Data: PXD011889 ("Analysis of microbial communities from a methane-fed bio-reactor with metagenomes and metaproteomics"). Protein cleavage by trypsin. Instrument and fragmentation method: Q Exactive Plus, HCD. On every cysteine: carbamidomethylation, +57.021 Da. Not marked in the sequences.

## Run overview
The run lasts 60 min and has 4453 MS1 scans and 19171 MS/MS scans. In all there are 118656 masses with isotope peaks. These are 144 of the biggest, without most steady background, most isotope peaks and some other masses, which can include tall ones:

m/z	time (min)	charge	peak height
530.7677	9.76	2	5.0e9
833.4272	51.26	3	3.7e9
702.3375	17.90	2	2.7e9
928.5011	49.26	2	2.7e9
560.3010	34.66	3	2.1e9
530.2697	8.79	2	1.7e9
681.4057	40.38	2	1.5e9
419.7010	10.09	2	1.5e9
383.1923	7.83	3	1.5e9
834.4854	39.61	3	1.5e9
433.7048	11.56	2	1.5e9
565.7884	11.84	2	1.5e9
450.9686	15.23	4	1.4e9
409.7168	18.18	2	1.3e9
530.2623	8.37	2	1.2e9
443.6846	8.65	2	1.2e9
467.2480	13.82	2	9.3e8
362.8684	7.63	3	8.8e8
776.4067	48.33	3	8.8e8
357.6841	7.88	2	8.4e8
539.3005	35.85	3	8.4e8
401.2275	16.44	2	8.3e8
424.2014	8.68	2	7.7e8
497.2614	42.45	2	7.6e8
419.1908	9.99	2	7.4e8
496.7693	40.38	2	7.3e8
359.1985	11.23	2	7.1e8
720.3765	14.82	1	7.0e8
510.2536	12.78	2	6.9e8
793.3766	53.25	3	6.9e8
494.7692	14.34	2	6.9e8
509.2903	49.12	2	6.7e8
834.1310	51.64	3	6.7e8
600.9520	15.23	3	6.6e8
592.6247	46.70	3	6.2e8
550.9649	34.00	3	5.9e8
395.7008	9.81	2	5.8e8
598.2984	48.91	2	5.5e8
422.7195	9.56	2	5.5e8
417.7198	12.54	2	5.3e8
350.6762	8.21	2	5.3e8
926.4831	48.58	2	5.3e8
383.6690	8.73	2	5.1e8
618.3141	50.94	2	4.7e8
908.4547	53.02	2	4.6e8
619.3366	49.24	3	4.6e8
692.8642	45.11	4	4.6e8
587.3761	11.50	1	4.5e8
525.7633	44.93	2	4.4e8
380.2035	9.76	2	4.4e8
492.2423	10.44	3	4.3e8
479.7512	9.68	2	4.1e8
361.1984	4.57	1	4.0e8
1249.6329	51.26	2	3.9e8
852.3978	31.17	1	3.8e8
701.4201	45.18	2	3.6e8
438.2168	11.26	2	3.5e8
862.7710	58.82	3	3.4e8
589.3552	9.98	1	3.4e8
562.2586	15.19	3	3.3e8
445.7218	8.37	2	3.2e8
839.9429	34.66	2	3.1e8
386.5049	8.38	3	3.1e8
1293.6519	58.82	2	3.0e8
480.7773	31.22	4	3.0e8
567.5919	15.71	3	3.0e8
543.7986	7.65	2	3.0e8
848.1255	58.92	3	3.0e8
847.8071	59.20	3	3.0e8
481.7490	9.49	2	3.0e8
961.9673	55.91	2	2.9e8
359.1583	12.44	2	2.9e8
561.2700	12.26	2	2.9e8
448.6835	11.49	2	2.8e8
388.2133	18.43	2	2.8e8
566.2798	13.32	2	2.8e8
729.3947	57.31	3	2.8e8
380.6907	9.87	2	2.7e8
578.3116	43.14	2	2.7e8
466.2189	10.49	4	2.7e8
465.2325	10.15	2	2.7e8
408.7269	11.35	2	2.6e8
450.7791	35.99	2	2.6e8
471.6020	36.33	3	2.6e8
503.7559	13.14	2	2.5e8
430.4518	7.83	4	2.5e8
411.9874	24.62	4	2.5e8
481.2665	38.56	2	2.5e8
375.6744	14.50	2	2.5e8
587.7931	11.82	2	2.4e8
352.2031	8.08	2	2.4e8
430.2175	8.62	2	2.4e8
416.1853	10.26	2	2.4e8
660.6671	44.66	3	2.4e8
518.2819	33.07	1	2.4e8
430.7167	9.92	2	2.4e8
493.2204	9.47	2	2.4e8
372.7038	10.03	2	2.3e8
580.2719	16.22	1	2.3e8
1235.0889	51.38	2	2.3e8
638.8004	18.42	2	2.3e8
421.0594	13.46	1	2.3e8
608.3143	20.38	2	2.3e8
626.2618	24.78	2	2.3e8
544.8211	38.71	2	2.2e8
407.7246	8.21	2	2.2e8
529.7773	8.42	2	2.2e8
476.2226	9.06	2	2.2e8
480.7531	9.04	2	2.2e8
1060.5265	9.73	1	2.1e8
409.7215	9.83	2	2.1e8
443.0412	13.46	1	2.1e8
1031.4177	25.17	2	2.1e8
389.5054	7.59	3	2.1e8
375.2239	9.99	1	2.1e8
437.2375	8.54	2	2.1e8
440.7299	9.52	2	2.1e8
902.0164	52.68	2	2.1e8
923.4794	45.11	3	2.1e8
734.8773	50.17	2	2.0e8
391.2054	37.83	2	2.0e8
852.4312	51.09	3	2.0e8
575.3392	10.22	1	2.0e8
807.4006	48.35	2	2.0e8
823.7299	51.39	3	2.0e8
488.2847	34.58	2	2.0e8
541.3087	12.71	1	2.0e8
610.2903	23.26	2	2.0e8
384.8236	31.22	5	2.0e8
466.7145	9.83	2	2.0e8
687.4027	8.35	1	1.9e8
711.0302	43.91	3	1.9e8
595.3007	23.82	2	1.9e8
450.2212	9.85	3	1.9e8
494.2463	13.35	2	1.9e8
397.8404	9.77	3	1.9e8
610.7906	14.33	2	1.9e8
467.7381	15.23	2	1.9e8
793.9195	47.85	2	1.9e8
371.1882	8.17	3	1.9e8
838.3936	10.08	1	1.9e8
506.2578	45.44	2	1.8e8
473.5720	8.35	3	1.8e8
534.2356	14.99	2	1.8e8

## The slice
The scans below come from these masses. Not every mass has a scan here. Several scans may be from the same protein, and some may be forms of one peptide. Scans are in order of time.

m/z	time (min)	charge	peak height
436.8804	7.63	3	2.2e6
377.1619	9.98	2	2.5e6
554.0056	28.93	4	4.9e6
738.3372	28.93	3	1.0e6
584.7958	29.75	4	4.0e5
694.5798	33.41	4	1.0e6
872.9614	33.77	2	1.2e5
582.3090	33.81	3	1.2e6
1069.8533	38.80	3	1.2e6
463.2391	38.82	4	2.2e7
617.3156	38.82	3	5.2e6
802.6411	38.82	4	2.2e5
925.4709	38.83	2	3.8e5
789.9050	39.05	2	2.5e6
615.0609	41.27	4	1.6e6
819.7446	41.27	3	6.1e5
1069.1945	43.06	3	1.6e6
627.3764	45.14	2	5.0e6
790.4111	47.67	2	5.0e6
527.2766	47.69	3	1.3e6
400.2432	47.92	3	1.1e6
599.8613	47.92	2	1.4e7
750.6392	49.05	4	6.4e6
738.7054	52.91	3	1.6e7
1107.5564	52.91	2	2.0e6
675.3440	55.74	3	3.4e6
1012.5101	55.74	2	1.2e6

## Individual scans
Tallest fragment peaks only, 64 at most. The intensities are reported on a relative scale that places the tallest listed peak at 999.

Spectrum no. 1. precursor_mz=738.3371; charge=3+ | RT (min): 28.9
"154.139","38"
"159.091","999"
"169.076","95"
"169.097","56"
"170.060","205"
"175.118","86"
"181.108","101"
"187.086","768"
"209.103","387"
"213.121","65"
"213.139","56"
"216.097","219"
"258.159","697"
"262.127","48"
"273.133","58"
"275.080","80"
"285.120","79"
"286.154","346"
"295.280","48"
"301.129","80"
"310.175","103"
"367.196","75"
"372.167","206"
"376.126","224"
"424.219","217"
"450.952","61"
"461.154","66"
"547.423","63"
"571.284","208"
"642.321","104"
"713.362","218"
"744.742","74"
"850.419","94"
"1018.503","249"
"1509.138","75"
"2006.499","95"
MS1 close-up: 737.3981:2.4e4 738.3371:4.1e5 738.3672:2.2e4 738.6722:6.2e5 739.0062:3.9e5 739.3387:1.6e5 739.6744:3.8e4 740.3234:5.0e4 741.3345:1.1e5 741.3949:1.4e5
Proposed sequence: VWTNCYHAYPAHAAFGGYK
Reliability: 95%
Ion assignments:
- Imm-W, 159.091
- internal PA, 169.097
- internal HA-CO, 181.108
- internal HA, 209.103
- internal TN, 216.097
- a2, 258.159
- internal YH-CO, 273.133
- internal NC, 275.080
- b2, 286.154
- internal YH, 301.129
- y2, 310.175
- y3, 367.196
- internal YHA, 372.167
- internal TNC, 376.126
- y4, 424.219
- y5, 571.284
- y6, 642.321
- y7, 713.362
- y8, 850.419
- y10, 1018.503

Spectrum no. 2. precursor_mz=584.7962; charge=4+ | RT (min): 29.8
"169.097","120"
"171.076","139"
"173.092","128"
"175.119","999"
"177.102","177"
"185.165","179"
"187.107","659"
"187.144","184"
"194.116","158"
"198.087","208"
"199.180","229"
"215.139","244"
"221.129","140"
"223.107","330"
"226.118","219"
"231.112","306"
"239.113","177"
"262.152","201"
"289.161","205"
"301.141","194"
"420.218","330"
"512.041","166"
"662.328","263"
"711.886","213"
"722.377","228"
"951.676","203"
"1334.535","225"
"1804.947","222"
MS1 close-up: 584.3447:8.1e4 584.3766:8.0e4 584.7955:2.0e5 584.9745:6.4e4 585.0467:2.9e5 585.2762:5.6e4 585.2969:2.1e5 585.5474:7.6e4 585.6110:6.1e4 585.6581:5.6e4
Proposed sequence: unassigned

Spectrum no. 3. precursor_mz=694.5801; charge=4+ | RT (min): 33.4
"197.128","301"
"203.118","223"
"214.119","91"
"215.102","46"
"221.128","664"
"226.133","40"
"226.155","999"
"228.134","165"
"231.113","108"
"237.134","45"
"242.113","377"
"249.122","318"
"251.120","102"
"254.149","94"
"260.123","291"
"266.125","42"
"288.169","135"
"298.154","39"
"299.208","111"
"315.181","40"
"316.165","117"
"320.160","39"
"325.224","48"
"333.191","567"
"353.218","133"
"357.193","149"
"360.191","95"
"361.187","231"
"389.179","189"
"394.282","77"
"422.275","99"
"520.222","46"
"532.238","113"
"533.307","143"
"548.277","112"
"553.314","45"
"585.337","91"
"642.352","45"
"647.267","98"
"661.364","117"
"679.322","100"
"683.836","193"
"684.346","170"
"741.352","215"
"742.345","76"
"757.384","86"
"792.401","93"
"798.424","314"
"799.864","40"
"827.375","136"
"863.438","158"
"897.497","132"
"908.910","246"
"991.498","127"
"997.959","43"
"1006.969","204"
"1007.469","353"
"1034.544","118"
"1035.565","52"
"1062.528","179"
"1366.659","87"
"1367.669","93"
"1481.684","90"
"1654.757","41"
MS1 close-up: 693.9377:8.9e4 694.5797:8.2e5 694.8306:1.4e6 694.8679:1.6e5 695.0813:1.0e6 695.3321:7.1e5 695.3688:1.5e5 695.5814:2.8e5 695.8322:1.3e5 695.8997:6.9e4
Proposed sequence: SATFMPKP[+15.9949]VFGDN[+0.9840]GSGMHVHQSIWK
Reliability: 65%
Alternative assignments: SATFM[+15.9949]PKPVFGDN[+0.9840]GSGMHVHQSIWK, probability 15%; SATFMP[+15.9949]KPVFGDN[+0.9840]GSGMHVHQSIWK, probability 5%
Ion assignments under the best match:
- b3-H2O, 242.113
- b3, 260.123
- y2-H2O, 315.181
- y2-NH3, 316.165
- internal ATF, 320.160
- y2, 333.191
- internal MPK, 357.193
- internal P[+15.9949]VF, 360.191
- b4-H2O, 389.179
- b5-H2O, 520.222
- internal P[+15.9949]VFGD, 532.238
- y4, 533.307
- internal PKP[+15.9949]VF, 585.337
- internal P[+15.9949]VFGDN[+0.9840], 647.267
- y5, 661.364
- y12(2+), 683.836
- y13(2+), 741.352
- y6, 798.424
- y15(2+), 827.375
- y7, 897.497
- y18-H2O(2+), 997.959
- y18(2+), 1006.969
- y18(2+) M+1, 1007.469
- y8, 1034.544
- y12, 1366.659
- y12 M+1, 1367.669
- y13, 1481.684

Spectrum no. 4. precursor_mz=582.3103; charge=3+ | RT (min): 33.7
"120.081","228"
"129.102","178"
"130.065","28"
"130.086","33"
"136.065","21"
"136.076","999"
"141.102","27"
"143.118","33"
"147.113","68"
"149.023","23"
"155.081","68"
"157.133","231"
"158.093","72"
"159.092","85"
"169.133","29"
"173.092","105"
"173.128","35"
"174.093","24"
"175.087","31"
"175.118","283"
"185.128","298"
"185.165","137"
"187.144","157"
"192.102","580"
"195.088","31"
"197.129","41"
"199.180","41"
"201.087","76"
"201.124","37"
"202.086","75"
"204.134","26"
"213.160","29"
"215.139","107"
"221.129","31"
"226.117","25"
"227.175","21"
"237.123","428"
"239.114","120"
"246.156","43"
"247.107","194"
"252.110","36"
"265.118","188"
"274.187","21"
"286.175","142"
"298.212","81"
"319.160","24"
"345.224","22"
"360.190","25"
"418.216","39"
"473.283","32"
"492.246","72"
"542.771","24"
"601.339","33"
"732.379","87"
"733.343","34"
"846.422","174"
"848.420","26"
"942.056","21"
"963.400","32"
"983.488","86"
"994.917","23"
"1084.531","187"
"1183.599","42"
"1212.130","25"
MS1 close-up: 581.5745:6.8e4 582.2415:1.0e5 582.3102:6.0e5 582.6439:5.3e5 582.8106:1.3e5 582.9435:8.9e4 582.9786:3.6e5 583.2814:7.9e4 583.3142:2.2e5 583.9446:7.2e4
Proposed sequence: YTIAIVTHNMQQAVR
Reliability: 99%
Ion assignments:
- Imm-Y, 136.076
- internal IA-CO, 157.133
- y1-NH3, 158.093
- internal VT-CO, 173.128
- y1, 175.118
- internal IA, 185.128
- internal IV-CO, 185.165
- internal TI-CO, 187.144
- internal TI-H2O, 197.129
- internal VT, 201.124
- internal IV, 213.160
- internal TI, 215.139
- a2, 237.123
- internal TH, 239.114
- b2-H2O, 247.107
- internal HN, 252.110
- b2, 265.118
- y2, 274.187
- internal TIA, 286.175
- internal IAI, 298.212
- y3, 345.224
- b3-H2O, 360.190
- y4, 473.283
- y8(2+), 492.246
- y9(2+), 542.771
- y5, 601.339
- y6, 732.379
- y7, 846.422
- y8, 983.488
- y9, 1084.531
- y10, 1183.599

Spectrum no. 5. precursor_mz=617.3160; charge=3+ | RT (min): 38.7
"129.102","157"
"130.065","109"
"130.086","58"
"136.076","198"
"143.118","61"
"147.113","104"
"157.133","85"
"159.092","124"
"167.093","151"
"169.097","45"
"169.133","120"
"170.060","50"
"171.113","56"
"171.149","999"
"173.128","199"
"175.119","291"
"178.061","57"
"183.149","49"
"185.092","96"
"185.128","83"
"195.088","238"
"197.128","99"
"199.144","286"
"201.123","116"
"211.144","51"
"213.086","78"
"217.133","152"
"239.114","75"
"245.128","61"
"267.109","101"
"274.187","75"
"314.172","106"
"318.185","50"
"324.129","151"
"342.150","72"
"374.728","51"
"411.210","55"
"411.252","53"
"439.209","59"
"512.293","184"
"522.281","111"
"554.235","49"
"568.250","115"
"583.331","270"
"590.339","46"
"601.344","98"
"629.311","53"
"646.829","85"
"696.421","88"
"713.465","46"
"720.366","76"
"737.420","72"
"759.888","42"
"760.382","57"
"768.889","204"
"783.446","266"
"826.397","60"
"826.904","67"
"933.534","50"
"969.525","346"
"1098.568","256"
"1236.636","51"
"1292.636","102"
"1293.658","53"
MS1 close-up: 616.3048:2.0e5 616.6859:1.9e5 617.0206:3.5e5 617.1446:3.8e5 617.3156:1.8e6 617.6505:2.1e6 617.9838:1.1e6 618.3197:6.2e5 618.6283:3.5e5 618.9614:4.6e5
Proposed sequence: VVDPFGHEWSIATHVR
Reliability: 99%
Ion assignments:
- internal IA-CO, 157.133
- Imm-W, 159.092
- internal GH-CO, 167.093
- a2, 171.149
- internal SI-CO, 173.128
- y1, 175.119
- internal DP-CO, 185.092
- internal IA, 185.128
- internal GH, 195.088
- b2, 199.144
- internal SI, 201.123
- internal DP, 213.086
- internal PF-CO, 217.133
- internal TH, 239.114
- internal PF, 245.128
- internal HE, 267.109
- y2, 274.187
- b3, 314.172
- internal GHE, 324.129
- y3, 411.252
- internal PFGH, 439.209
- y4, 512.293
- internal PFGHE, 568.250
- y5, 583.331
- y11(2+), 646.829
- y6, 696.421
- y12(2+), 720.366
- y13-H2O(2+), 759.888
- y13-NH3(2+), 760.382
- y13(2+), 768.889
- y7, 783.446
- y14(2+), 826.397
- y14(2+) M+1, 826.904
- y8, 969.525
- y9, 1098.568
- y11, 1292.636

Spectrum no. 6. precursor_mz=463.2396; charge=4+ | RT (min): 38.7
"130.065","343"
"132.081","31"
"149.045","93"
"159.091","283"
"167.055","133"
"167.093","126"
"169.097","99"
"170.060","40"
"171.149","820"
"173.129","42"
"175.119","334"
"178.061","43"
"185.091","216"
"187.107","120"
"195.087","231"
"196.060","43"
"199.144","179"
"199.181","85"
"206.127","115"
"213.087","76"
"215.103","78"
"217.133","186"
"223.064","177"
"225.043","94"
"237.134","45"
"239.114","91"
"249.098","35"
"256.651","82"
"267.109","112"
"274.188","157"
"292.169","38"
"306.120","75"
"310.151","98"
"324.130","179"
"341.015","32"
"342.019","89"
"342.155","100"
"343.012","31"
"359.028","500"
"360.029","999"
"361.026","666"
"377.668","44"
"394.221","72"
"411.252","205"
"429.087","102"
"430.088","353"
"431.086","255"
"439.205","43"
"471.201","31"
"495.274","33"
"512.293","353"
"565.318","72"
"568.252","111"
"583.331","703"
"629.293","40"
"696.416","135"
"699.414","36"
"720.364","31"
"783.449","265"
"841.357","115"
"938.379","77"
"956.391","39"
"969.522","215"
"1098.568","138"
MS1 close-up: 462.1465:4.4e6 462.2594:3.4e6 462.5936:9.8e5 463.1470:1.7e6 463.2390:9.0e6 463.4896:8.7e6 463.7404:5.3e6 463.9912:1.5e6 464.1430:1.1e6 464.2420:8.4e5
The same neutral mass as scan 5, at another charge and at about the same time. Shared peaks include scan 5's y1, y2, y4, y5, y6, y7, y8 and y9.
Proposed sequence: VVDPFGHEWSIATHVR
Reliability: 99%
Ion assignments:
- Imm-W, 159.091
- a2, 171.149
- y1, 175.119
- b2, 199.144
- y3(2+), 206.127
- y4(2+), 256.651
- y2, 274.188
- y5(2+), 292.169
- internal GHE-H2O, 306.120
- internal ATH, 310.151
- internal GHE, 324.130
- internal FGH, 342.155
- y3-NH3, 394.221
- internal PFGH, 439.205
- internal FGHE, 471.201
- y4, 512.293
- y5-H2O, 565.318
- internal PFGHE, 568.252
- y5, 583.331
- y6, 696.416
- y7, 783.449
- y8, 969.522
- y9, 1098.568

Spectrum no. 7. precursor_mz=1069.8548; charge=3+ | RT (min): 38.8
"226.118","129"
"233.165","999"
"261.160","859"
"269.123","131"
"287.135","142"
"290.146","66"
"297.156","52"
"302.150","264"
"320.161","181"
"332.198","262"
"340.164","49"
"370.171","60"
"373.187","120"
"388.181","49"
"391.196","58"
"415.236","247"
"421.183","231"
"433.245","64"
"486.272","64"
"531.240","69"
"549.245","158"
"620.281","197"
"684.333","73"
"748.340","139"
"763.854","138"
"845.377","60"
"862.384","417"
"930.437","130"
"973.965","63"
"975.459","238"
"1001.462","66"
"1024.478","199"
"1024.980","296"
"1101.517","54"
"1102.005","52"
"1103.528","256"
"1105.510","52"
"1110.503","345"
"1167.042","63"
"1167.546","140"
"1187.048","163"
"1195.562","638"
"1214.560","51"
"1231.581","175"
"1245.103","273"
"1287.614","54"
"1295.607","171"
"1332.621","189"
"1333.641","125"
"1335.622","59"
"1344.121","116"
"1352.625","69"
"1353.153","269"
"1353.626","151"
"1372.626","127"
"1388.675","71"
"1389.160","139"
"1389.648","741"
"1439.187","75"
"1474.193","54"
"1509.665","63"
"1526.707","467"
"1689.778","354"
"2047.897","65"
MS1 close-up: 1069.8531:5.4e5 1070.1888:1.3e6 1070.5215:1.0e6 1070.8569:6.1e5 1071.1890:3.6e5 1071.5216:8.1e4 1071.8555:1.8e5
Proposed sequence: LFATANTVGLGDTSGLYHGTQQINQAQMDR
Reliability: 99%
Ion assignments:
- a2, 233.165
- b2, 261.160
- internal TAN-H2O, 269.123
- internal TAN, 287.135
- y2, 290.146
- internal FAT-H2O, 302.150
- internal FAT, 320.161
- b3, 332.198
- internal TANT, 388.181
- internal FATA, 391.196
- b4-H2O, 415.236
- y3, 421.183
- b4, 433.245
- b5-H2O, 486.272
- y4-H2O, 531.240
- y4, 549.245
- y5, 620.281
- y6, 748.340
- y13(2+), 763.854
- y14(2+), 845.377
- y7, 862.384
- y16(2+), 930.437
- y17(2+), 973.965
- y8, 975.459
- y18(2+), 1024.478
- y18(2+) M+1, 1024.980
- y20-H2O(2+), 1101.517
- y20-NH3(2+), 1102.005
- y9, 1103.528
- y20(2+), 1110.503
- y21(2+), 1167.042
- y21(2+) M+1, 1167.546
- y22-NH3(2+), 1187.048
- y22(2+), 1195.562
- y10-NH3, 1214.560
- y10, 1231.581
- y23(2+), 1245.103
- y24(2+), 1295.607
- y11, 1332.621
- y25-NH3(2+), 1344.121
- y25(2+), 1352.625
- y12-NH3, 1372.626
- b15-NH3, 1388.675
- y12, 1389.648
- y28(2+), 1474.193
- y13-NH3, 1509.665
- y13, 1526.707
- y14, 1689.778

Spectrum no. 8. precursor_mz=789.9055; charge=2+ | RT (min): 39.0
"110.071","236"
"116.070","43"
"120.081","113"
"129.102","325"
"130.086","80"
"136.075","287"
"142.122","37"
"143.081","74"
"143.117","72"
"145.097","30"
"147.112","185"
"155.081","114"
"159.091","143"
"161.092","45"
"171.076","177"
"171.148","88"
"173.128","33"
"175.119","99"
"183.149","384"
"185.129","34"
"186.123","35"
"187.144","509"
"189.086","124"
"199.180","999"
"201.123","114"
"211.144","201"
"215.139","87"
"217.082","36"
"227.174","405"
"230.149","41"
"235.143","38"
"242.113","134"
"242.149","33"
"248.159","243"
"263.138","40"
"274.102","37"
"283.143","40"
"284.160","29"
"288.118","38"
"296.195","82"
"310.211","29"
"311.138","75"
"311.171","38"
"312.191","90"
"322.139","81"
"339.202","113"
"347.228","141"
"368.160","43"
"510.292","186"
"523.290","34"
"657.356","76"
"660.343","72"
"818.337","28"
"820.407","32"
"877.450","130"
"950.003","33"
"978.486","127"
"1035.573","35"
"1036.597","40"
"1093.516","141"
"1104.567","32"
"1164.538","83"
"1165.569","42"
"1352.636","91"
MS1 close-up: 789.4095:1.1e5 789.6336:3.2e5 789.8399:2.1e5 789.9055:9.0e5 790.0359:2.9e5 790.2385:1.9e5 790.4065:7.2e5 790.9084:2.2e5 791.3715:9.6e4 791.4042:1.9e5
Proposed sequence: LLSTADTGYFYVTK
Reliability: 99%
Ion assignments:
- Imm-F, 120.081
- y1-H2O, 129.102
- y1-NH3, 130.086
- Imm-Y, 136.075
- y1, 147.112
- internal ST-CO, 161.092
- internal ST-H2O, 171.076
- internal LS-CO, 173.128
- internal ST, 189.086
- a2, 199.180
- internal LS, 201.123
- internal DT, 217.082
- b2, 227.174
- y2-H2O, 230.149
- internal YV-CO, 235.143
- y2, 248.159
- internal YV, 263.138
- internal DTG, 274.102
- internal YF-CO, 283.143
- internal TAD, 288.118
- b3-H2O, 296.195
- internal YF, 311.138
- internal TGY, 322.139
- y3, 347.228
- internal GYF, 368.160
- y4, 510.292
- y5, 657.356
- y7, 877.450
- y8, 978.486
- y9, 1093.516
- y10, 1164.538
- y12, 1352.636

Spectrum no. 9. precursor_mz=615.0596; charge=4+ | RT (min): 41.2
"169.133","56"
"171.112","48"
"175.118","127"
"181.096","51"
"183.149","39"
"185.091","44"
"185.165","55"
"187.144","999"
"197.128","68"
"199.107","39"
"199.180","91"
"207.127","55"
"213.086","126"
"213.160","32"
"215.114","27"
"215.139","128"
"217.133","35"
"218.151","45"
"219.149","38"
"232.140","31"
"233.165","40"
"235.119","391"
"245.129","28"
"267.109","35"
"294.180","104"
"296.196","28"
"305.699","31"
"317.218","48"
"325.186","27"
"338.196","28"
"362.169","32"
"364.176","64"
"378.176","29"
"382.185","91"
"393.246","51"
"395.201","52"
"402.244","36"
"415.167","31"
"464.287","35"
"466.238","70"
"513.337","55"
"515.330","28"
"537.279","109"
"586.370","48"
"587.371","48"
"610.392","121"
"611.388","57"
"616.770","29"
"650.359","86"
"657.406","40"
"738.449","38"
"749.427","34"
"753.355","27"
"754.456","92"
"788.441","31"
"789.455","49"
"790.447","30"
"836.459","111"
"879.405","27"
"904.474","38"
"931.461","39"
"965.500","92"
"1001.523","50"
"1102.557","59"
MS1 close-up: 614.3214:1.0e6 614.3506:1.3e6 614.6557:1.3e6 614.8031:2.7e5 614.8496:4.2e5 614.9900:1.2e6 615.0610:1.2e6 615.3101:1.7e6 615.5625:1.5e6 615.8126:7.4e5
Proposed sequence: TIFPHPTLSETMHESVLAAYGR
Reliability: 99%
Ion assignments:
- internal PT-CO, 171.112
- y1, 175.118
- internal PT-H2O, 181.096
- internal VL-CO, 185.165
- a2, 187.144
- b2-H2O, 197.128
- internal PT, 199.107
- internal VL, 213.160
- y2-NH3, 215.114
- b2, 215.139
- internal FP-CO, 217.133
- y2, 232.140
- internal PH, 235.119
- internal FP, 245.129
- internal HE, 267.109
- y3-NH3, 378.176
- internal FPH, 382.185
- y3, 395.201
- y4, 466.238
- y5, 537.279
- y6, 650.359
- y7, 749.427
- y8, 836.459
- y17(2+), 931.461
- y9, 965.500
- y10, 1102.557

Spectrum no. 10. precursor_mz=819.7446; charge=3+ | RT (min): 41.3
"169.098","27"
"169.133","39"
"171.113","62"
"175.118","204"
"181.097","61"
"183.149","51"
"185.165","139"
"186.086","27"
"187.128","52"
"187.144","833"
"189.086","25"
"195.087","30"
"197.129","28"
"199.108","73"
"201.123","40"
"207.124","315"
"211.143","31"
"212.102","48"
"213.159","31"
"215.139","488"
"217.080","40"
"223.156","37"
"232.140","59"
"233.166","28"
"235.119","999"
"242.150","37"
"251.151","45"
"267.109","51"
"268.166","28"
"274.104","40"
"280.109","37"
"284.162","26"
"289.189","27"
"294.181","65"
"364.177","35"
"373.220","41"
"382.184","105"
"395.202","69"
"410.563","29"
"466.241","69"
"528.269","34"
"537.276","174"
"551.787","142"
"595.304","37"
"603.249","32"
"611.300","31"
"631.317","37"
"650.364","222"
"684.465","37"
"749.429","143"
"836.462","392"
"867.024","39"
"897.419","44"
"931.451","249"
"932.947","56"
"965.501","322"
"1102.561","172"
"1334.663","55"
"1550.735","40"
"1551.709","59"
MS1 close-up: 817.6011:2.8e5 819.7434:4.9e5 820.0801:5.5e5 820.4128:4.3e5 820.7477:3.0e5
Same neutral mass as scan 9, at another charge and at about the same time. Recurring here: scan 9's y4, y5, y6, y7, y8, y9, y10 and y17(2+).
Proposed sequence: TIFPHPTLSETMHESVLAAYGR
Reliability: 99%
Ion assignments:
- internal PT-CO, 171.113
- y1, 175.118
- internal PT-H2O, 181.097
- internal VL-CO, 185.165
- a2, 187.144
- internal SE-CO, 189.086
- b2-H2O, 197.129
- internal PT, 199.108
- internal LS, 201.123
- internal PH-CO, 207.124
- internal VL, 213.159
- b2, 215.139
- internal SE, 217.080
- y2, 232.140
- internal PH, 235.119
- internal HE, 267.109
- internal FPH, 382.184
- y3, 395.202
- y4, 466.241
- internal PTLSE, 528.269
- y5, 537.276
- y10(2+), 551.787
- y6, 650.364
- y7, 749.429
- y8, 836.462
- y17(2+), 931.451
- y9, 965.501
- y10, 1102.561
- y12, 1334.663
- y14, 1550.735

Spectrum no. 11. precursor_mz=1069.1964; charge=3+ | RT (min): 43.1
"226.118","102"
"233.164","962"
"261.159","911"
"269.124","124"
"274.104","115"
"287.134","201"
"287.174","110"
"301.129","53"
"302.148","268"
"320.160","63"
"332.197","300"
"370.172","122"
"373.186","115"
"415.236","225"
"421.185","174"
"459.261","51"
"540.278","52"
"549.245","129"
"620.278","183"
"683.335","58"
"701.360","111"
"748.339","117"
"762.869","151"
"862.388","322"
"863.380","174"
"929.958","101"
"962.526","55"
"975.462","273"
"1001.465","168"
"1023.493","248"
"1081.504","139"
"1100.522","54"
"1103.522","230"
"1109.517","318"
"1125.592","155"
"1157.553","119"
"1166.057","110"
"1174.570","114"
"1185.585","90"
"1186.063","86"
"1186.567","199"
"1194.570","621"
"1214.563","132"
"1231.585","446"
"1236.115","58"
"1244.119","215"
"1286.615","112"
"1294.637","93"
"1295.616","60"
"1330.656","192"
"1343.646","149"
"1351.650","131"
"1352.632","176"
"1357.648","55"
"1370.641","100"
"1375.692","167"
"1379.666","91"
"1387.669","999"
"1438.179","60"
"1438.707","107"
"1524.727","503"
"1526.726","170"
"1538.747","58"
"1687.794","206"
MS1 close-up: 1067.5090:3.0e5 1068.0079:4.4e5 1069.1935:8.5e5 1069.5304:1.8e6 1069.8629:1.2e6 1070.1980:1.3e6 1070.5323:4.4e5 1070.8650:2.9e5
Proposed sequence: LFATANTVGLGDTSGLYHGVQQINQAQMDR
Reliability: 99%
Ion assignments:
- a2, 233.164
- b2, 261.159
- internal TAN-H2O, 269.124
- internal GDT, 274.104
- internal TAN, 287.134
- internal YH, 301.129
- internal FAT-H2O, 302.148
- internal FAT, 320.160
- b3, 332.197
- b4-H2O, 415.236
- y3, 421.185
- y4, 549.245
- y5, 620.278
- b7-H2O, 701.360
- y6, 748.339
- y13(2+), 762.869
- y7, 862.388
- b19-NH3(2+), 929.958
- y8, 975.462
- y18(2+), 1023.493
- y20-H2O(2+), 1100.522
- y9, 1103.522
- y20(2+), 1109.517
- y21-NH3(2+), 1157.553
- y21(2+), 1166.057
- y22-NH3(2+), 1186.063
- y22-NH3(2+) M+1, 1186.567
- y22(2+), 1194.570
- y10-NH3, 1214.563
- y10, 1231.585
- y24(2+), 1294.637
- y11, 1330.656
- y25(2+), 1351.650
- y12-NH3, 1370.641
- y12, 1387.669
- y13, 1524.727
- y14, 1687.794

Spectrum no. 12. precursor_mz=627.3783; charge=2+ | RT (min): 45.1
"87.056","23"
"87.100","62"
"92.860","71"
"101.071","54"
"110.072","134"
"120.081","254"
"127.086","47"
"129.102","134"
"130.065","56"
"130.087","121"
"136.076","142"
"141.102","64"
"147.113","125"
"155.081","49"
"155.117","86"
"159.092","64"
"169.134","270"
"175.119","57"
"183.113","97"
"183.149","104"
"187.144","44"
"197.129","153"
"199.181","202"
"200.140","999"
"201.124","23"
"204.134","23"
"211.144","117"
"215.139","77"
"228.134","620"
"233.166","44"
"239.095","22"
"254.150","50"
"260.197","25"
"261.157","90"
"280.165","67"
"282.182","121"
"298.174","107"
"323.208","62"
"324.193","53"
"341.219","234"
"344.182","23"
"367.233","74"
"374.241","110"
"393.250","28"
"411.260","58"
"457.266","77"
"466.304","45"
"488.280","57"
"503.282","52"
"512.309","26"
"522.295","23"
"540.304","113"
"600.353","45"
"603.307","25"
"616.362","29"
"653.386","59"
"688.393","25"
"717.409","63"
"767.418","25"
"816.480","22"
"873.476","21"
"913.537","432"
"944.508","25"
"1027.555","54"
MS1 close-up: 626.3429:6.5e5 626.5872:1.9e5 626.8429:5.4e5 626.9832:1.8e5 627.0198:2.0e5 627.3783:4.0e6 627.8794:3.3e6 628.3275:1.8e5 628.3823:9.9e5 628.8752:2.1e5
Proposed sequence: NLIPVTLELGGK
Reliability: 99%
Ion assignments:
- a1, 87.056
- y1-H2O, 129.102
- y1-NH3, 130.087
- y1, 147.113
- internal PV-CO, 169.134
- internal VT-H2O, 183.113
- internal IP-CO, 183.149
- internal TL-CO, 187.144
- internal PV, 197.129
- a2, 200.140
- internal VT, 201.124
- y2, 204.134
- internal IP, 211.144
- internal TL, 215.139
- b2, 228.134
- y3, 261.157
- internal PVT-H2O, 280.165
- internal PVT, 298.174
- b3-H2O, 323.208
- b3-NH3, 324.193
- b3, 341.219
- internal TLE, 344.182
- y4, 374.241
- internal IPVT, 411.260
- y9(2+), 457.266
- y5, 503.282
- internal PVTLE, 540.304
- y6, 616.362
- internal PVTLEL, 653.386
- y7, 717.409
- y8, 816.480
- y9, 913.537

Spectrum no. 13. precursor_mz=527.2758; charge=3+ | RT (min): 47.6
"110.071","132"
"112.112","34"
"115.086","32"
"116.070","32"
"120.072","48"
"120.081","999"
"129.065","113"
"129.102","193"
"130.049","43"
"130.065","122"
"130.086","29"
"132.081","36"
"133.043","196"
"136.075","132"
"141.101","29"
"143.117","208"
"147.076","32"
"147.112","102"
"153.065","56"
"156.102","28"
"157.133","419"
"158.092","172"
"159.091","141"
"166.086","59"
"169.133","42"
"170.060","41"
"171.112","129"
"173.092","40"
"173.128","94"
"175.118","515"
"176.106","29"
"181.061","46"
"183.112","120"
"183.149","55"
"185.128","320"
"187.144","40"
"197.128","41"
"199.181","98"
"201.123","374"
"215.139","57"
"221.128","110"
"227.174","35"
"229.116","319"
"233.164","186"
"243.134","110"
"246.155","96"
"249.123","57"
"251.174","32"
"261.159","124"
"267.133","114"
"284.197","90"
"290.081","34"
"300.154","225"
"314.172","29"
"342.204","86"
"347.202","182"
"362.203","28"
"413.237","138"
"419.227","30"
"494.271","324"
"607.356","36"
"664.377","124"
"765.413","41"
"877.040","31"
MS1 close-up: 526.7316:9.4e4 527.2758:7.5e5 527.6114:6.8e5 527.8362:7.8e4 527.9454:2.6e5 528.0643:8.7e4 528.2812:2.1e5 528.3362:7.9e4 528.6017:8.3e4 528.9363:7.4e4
Proposed sequence: IDIALECTGLFTAR
Reliability: 99%
Ion assignments:
- Imm-F, 120.081
- Imm-C(cam), 133.043
- internal GL-CO, 143.117
- internal IA-CO, 157.133
- y1-NH3, 158.092
- internal GL, 171.112
- internal TA, 173.092
- y1, 175.118
- internal IA, 185.128
- a2, 201.123
- internal LE-CO, 215.139
- internal FT-CO, 221.128
- b2, 229.116
- internal LF-CO, 233.164
- internal LE, 243.134
- y2, 246.155
- internal FT, 249.123
- internal LF, 261.159
- internal EC, 290.081
- internal DIA, 300.154
- internal ALE, 314.172
- b3, 342.204
- y3, 347.202
- internal LFT, 362.203
- b4, 413.237
- internal TGLF, 419.227
- y4, 494.271
- y5, 607.356
- y6, 664.377
- y7, 765.413

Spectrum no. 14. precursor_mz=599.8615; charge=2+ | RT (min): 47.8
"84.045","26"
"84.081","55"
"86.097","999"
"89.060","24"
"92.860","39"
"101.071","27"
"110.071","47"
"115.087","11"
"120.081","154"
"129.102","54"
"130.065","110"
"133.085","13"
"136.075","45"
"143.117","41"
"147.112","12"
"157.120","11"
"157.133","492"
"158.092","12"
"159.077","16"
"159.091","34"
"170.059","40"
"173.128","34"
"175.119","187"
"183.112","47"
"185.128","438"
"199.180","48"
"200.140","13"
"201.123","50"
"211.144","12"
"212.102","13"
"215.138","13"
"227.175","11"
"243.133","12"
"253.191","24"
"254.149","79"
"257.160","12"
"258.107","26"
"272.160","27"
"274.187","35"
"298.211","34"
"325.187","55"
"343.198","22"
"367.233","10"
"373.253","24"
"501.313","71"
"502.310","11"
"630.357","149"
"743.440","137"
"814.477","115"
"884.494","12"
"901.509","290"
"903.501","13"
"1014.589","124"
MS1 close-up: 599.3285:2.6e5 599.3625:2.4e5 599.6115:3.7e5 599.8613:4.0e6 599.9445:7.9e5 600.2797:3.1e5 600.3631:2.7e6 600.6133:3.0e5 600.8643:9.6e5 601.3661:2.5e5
Proposed sequence: ALLSAIEQVVR
Reliability: 99%
Ion assignments:
- Imm-E-H2O, 84.045
- Imm-L/I, 86.097
- Imm-Q, 101.071
- a2, 157.133
- y1-NH3, 158.092
- internal SA, 159.077
- internal LS-CO, 173.128
- y1, 175.119
- internal LS-H2O, 183.112
- b2, 185.128
- internal LL-CO, 199.180
- internal LS, 201.123
- internal IE-CO, 215.138
- internal LL, 227.175
- internal IE, 243.133
- internal LSA-H2O, 254.149
- y2-NH3, 257.160
- internal EQ, 258.107
- internal LSA, 272.160
- y2, 274.187
- b3, 298.211
- b4-H2O, 367.233
- y3, 373.253
- y4, 501.313
- y5, 630.357
- y6, 743.440
- y7, 814.477
- y8, 901.509
- y9, 1014.589

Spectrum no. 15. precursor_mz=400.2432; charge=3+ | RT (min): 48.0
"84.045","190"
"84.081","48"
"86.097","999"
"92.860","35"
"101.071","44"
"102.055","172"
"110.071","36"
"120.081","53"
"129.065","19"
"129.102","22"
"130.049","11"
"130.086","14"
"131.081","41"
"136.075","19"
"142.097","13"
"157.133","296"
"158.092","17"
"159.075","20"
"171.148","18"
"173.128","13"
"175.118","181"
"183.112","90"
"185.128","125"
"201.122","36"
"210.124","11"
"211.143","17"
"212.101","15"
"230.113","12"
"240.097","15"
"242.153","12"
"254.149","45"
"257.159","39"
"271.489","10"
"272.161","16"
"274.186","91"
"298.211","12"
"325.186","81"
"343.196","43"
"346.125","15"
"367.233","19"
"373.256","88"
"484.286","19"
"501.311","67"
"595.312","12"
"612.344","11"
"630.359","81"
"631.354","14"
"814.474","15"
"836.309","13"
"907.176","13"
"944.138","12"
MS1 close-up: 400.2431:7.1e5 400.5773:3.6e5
The same neutral mass as scan 14, at another charge and at about the same time. Recurring here: scan 14's b2, b3, y1, y2, y3, y4, y5 and y7.
Proposed sequence: ALLSAIEQVVR
Reliability: 99%
Ion assignments:
- Imm-E-H2O, 84.045
- Imm-L/I, 86.097
- Imm-Q, 101.071
- Imm-E, 102.055
- internal SA-CO, 131.081
- a2, 157.133
- y1-NH3, 158.092
- internal SA, 159.075
- internal LS-CO, 173.128
- y1, 175.118
- internal LS-H2O, 183.112
- b2, 185.128
- internal LS, 201.122
- internal LSA-H2O, 254.149
- y2-NH3, 257.159
- internal LSA, 272.161
- y2, 274.186
- b3, 298.211
- b4-H2O, 367.233
- y3, 373.256
- y4-NH3, 484.286
- y4, 501.311
- y5-H2O, 612.344
- y5, 630.359
- y7, 814.474

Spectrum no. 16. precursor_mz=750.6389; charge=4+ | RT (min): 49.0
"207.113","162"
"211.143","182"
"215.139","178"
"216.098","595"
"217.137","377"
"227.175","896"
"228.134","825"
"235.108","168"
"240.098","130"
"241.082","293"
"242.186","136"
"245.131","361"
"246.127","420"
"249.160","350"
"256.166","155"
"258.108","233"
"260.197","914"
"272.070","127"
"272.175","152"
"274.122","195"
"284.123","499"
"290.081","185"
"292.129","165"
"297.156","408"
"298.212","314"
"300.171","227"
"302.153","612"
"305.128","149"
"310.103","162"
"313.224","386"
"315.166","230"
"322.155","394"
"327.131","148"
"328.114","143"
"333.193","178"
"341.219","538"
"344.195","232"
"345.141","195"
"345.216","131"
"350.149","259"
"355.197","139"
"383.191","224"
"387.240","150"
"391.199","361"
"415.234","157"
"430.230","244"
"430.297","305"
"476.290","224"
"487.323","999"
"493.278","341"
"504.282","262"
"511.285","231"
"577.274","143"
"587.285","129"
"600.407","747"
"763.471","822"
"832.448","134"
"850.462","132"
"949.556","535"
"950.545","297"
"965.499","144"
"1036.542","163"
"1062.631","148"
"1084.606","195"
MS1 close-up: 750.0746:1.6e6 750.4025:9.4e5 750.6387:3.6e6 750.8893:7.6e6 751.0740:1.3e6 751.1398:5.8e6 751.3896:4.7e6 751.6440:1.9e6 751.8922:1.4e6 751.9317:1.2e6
Proposed sequence: none found

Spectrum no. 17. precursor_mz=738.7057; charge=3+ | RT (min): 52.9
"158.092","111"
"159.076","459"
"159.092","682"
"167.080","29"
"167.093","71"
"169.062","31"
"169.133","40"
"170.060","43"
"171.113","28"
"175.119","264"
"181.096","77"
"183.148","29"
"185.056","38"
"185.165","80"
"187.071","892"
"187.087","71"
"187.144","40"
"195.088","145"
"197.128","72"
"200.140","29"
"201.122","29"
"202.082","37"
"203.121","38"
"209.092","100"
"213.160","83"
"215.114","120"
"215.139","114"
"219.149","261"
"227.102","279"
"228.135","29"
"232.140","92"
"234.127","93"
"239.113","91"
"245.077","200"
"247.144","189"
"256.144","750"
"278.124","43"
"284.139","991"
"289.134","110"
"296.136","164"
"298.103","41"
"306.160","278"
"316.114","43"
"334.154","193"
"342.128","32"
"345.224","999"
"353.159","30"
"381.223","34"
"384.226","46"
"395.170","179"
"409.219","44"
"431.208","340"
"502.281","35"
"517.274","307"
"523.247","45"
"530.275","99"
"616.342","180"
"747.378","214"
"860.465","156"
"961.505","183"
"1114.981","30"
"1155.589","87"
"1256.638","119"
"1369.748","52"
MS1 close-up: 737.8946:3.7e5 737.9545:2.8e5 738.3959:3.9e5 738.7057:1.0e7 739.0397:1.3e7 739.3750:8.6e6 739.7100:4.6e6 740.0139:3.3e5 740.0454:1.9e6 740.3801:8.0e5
Proposed sequence: ADEPWFVLTGHTLMVGDLGR
Reliability: 99%
Ion assignments:
- y1-NH3, 158.092
- a2, 159.076
- Imm-W, 159.092
- internal GH-CO, 167.093
- b2-H2O, 169.062
- internal LG, 171.113
- y1, 175.119
- internal VL-CO, 185.165
- b2, 187.071
- internal LT-CO, 187.144
- internal GH, 195.088
- internal LT-H2O, 197.128
- internal EP-H2O, 209.092
- internal VL, 213.160
- y2-NH3, 215.114
- internal LT, 215.139
- internal FV-CO, 219.149
- internal EP, 227.102
- y2, 232.140
- internal HT, 239.113
- internal DE, 245.077
- internal FV, 247.144
- internal PW-CO, 256.144
- internal TGH-H2O, 278.124
- internal PW, 284.139
- internal TGH, 296.136
- b3-H2O, 298.103
- internal WF-CO, 306.160
- b3, 316.114
- internal WF, 334.154
- internal DEP, 342.128
- y3, 345.224
- internal LTGH, 409.219
- internal PWF, 431.208
- y5, 517.274
- internal PWFV, 530.275
- y6, 616.342
- y7, 747.378
- y8, 860.465
- y9, 961.505
- y11, 1155.589
- y12, 1256.638

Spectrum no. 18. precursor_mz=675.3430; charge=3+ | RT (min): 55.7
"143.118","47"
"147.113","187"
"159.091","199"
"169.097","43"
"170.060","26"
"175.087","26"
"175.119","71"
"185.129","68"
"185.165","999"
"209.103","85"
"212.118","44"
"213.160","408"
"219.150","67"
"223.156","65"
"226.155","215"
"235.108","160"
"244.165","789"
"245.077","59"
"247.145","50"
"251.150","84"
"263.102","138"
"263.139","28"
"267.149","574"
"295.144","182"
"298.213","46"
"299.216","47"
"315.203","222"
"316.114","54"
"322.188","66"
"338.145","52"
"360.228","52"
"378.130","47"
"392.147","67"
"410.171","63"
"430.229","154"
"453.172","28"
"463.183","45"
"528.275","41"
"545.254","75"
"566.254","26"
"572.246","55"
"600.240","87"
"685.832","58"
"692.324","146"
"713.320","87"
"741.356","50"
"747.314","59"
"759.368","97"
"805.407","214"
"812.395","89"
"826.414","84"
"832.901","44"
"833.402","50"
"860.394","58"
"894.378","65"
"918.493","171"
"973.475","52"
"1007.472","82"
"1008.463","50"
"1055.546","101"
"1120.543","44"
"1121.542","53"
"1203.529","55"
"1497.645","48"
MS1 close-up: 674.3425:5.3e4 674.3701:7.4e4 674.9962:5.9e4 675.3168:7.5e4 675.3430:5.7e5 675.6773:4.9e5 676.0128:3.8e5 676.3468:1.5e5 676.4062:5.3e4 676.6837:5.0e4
Proposed sequence: LVFFFDEAHLLFDDAPK
Reliability: 99%
Ion assignments:
- y1, 147.113
- internal AP, 169.097
- a2, 185.165
- internal AH, 209.103
- b2, 213.160
- internal VF-CO, 219.150
- internal HL-CO, 223.156
- y2-H2O, 226.155
- internal FD-CO, 235.108
- y2, 244.165
- internal DE, 245.077
- internal VF, 247.145
- internal HL, 251.150
- internal FD, 263.102
- internal FF-CO, 267.149
- internal FF, 295.144
- y3, 315.203
- internal DEA, 316.114
- internal AHL, 322.188
- internal EAH, 338.145
- b3, 360.228
- internal FDD, 378.130
- internal FDE, 392.147
- internal FFD, 410.171
- y4, 430.229
- internal DEAH, 453.172
- internal FDEA, 463.183
- y9(2+), 528.275
- y5, 545.254
- y12(2+), 685.832
- y6, 692.324
- y13(2+), 759.368
- y7, 805.407
- y14(2+), 832.901
- y14(2+) M+1, 833.402
- y8, 918.493
- y9, 1055.546

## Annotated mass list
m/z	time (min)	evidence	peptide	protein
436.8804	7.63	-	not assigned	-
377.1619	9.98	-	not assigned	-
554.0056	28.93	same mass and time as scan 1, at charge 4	VWTNCYHAYPAHAAFGGYK	a variant or close relative of Aldehyde dehydrogenase (A0ABX6EFS4)
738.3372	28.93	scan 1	VWTNCYHAYPAHAAFGGYK	a variant or close relative of Aldehyde dehydrogenase (A0ABX6EFS4)
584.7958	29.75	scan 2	not assigned	-
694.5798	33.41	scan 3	SATFMPKP[+15.9949]VFGDN[+0.9840]GSGMHVHQSIWK (site uncertain)	glnA
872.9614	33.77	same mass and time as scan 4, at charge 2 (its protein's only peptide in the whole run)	YTIAIVTHNMQQAVR	pstB (rests on one peptide)
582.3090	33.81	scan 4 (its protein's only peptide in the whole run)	YTIAIVTHNMQQAVR	pstB (rests on one peptide)
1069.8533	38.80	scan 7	LFATANTVGLGDTSGLYHGTQQINQAQMDR	a variant or close relative of Cobaltochelatase subunit CobS (A0A9W6GQT1)
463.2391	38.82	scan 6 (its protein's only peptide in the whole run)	VVDPFGHEWSIATHVR	VOC family protein (A0A3G8M1M1) (rests on one peptide)
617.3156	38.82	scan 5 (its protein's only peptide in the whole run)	VVDPFGHEWSIATHVR	VOC family protein (A0A3G8M1M1) (rests on one peptide)
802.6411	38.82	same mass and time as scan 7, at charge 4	LFATANTVGLGDTSGLYHGTQQINQAQMDR	a variant or close relative of Cobaltochelatase subunit CobS (A0A9W6GQT1)
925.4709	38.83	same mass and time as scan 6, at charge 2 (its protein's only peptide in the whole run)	VVDPFGHEWSIATHVR	VOC family protein (A0A3G8M1M1) (rests on one peptide)
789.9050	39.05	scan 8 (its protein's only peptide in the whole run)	LLSTADTGYFYVTK	rpmG (rests on one peptide)
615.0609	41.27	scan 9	TIFPHPTLSETMHESVLAAYGR	lpdA
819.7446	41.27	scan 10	TIFPHPTLSETMHESVLAAYGR	lpdA
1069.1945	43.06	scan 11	LFATANTVGLGDTSGLYHGVQQINQAQMDR	Cobaltochelatase subunit CobS (A0A9W6GQT1)
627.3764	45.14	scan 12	NLIPVTLELGGK	Aldehyde dehydrogenase (A0ABX6EFS4)
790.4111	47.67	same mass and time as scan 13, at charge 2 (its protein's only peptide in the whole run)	IDIALECTGLFTAR	a variant or close relative of Glyceraldehyde-3-phosphate dehydrogenase (A0A9W6GPD3) (rests on one peptide)
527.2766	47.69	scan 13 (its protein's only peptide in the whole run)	IDIALECTGLFTAR	a variant or close relative of Glyceraldehyde-3-phosphate dehydrogenase (A0A9W6GPD3) (rests on one peptide)
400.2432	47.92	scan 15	ALLSAIEQVVR	Helicase HerA-like C-terminal domain-containing protein (A0A9W6GSL1)
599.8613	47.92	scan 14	ALLSAIEQVVR	Helicase HerA-like C-terminal domain-containing protein (A0A9W6GSL1)
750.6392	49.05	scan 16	not assigned	-
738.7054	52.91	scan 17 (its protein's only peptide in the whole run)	ADEPWFVLTGHTLMVGDLGR	MBL fold hydrolase (A0A9W6LUJ1) (rests on one peptide)
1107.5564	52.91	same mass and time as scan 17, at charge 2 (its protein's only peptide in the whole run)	ADEPWFVLTGHTLMVGDLGR	MBL fold hydrolase (A0A9W6LUJ1) (rests on one peptide)
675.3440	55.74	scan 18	LVFFFDEAHLLFDDAPK	Helicase HerA-like C-terminal domain-containing protein (A0A9W6GSL1)
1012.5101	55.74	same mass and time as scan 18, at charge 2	LVFFFDEAHLLFDDAPK	Helicase HerA-like C-terminal domain-containing protein (A0A9W6GSL1)

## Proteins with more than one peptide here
- Scans 1 and 12: 2 peptides of Aldehyde dehydrogenase (F7D13_06010, A0ABX6EFS4, Methylocystis rosea) or of its close relatives.
- Scans 7 and 11: 2 peptides of Cobaltochelatase subunit CobS (cobS_1, A0A9W6GQT1, Methylocystis echinoides) or of its close relatives.
- Scans 14, 15 and 18: 2 peptides of Helicase HerA-like C-terminal domain-containing protein (LMG27198_11550, A0A9W6GSL1, Methylocystis echinoides). These scans cover residues 272-299 of its 505 residues.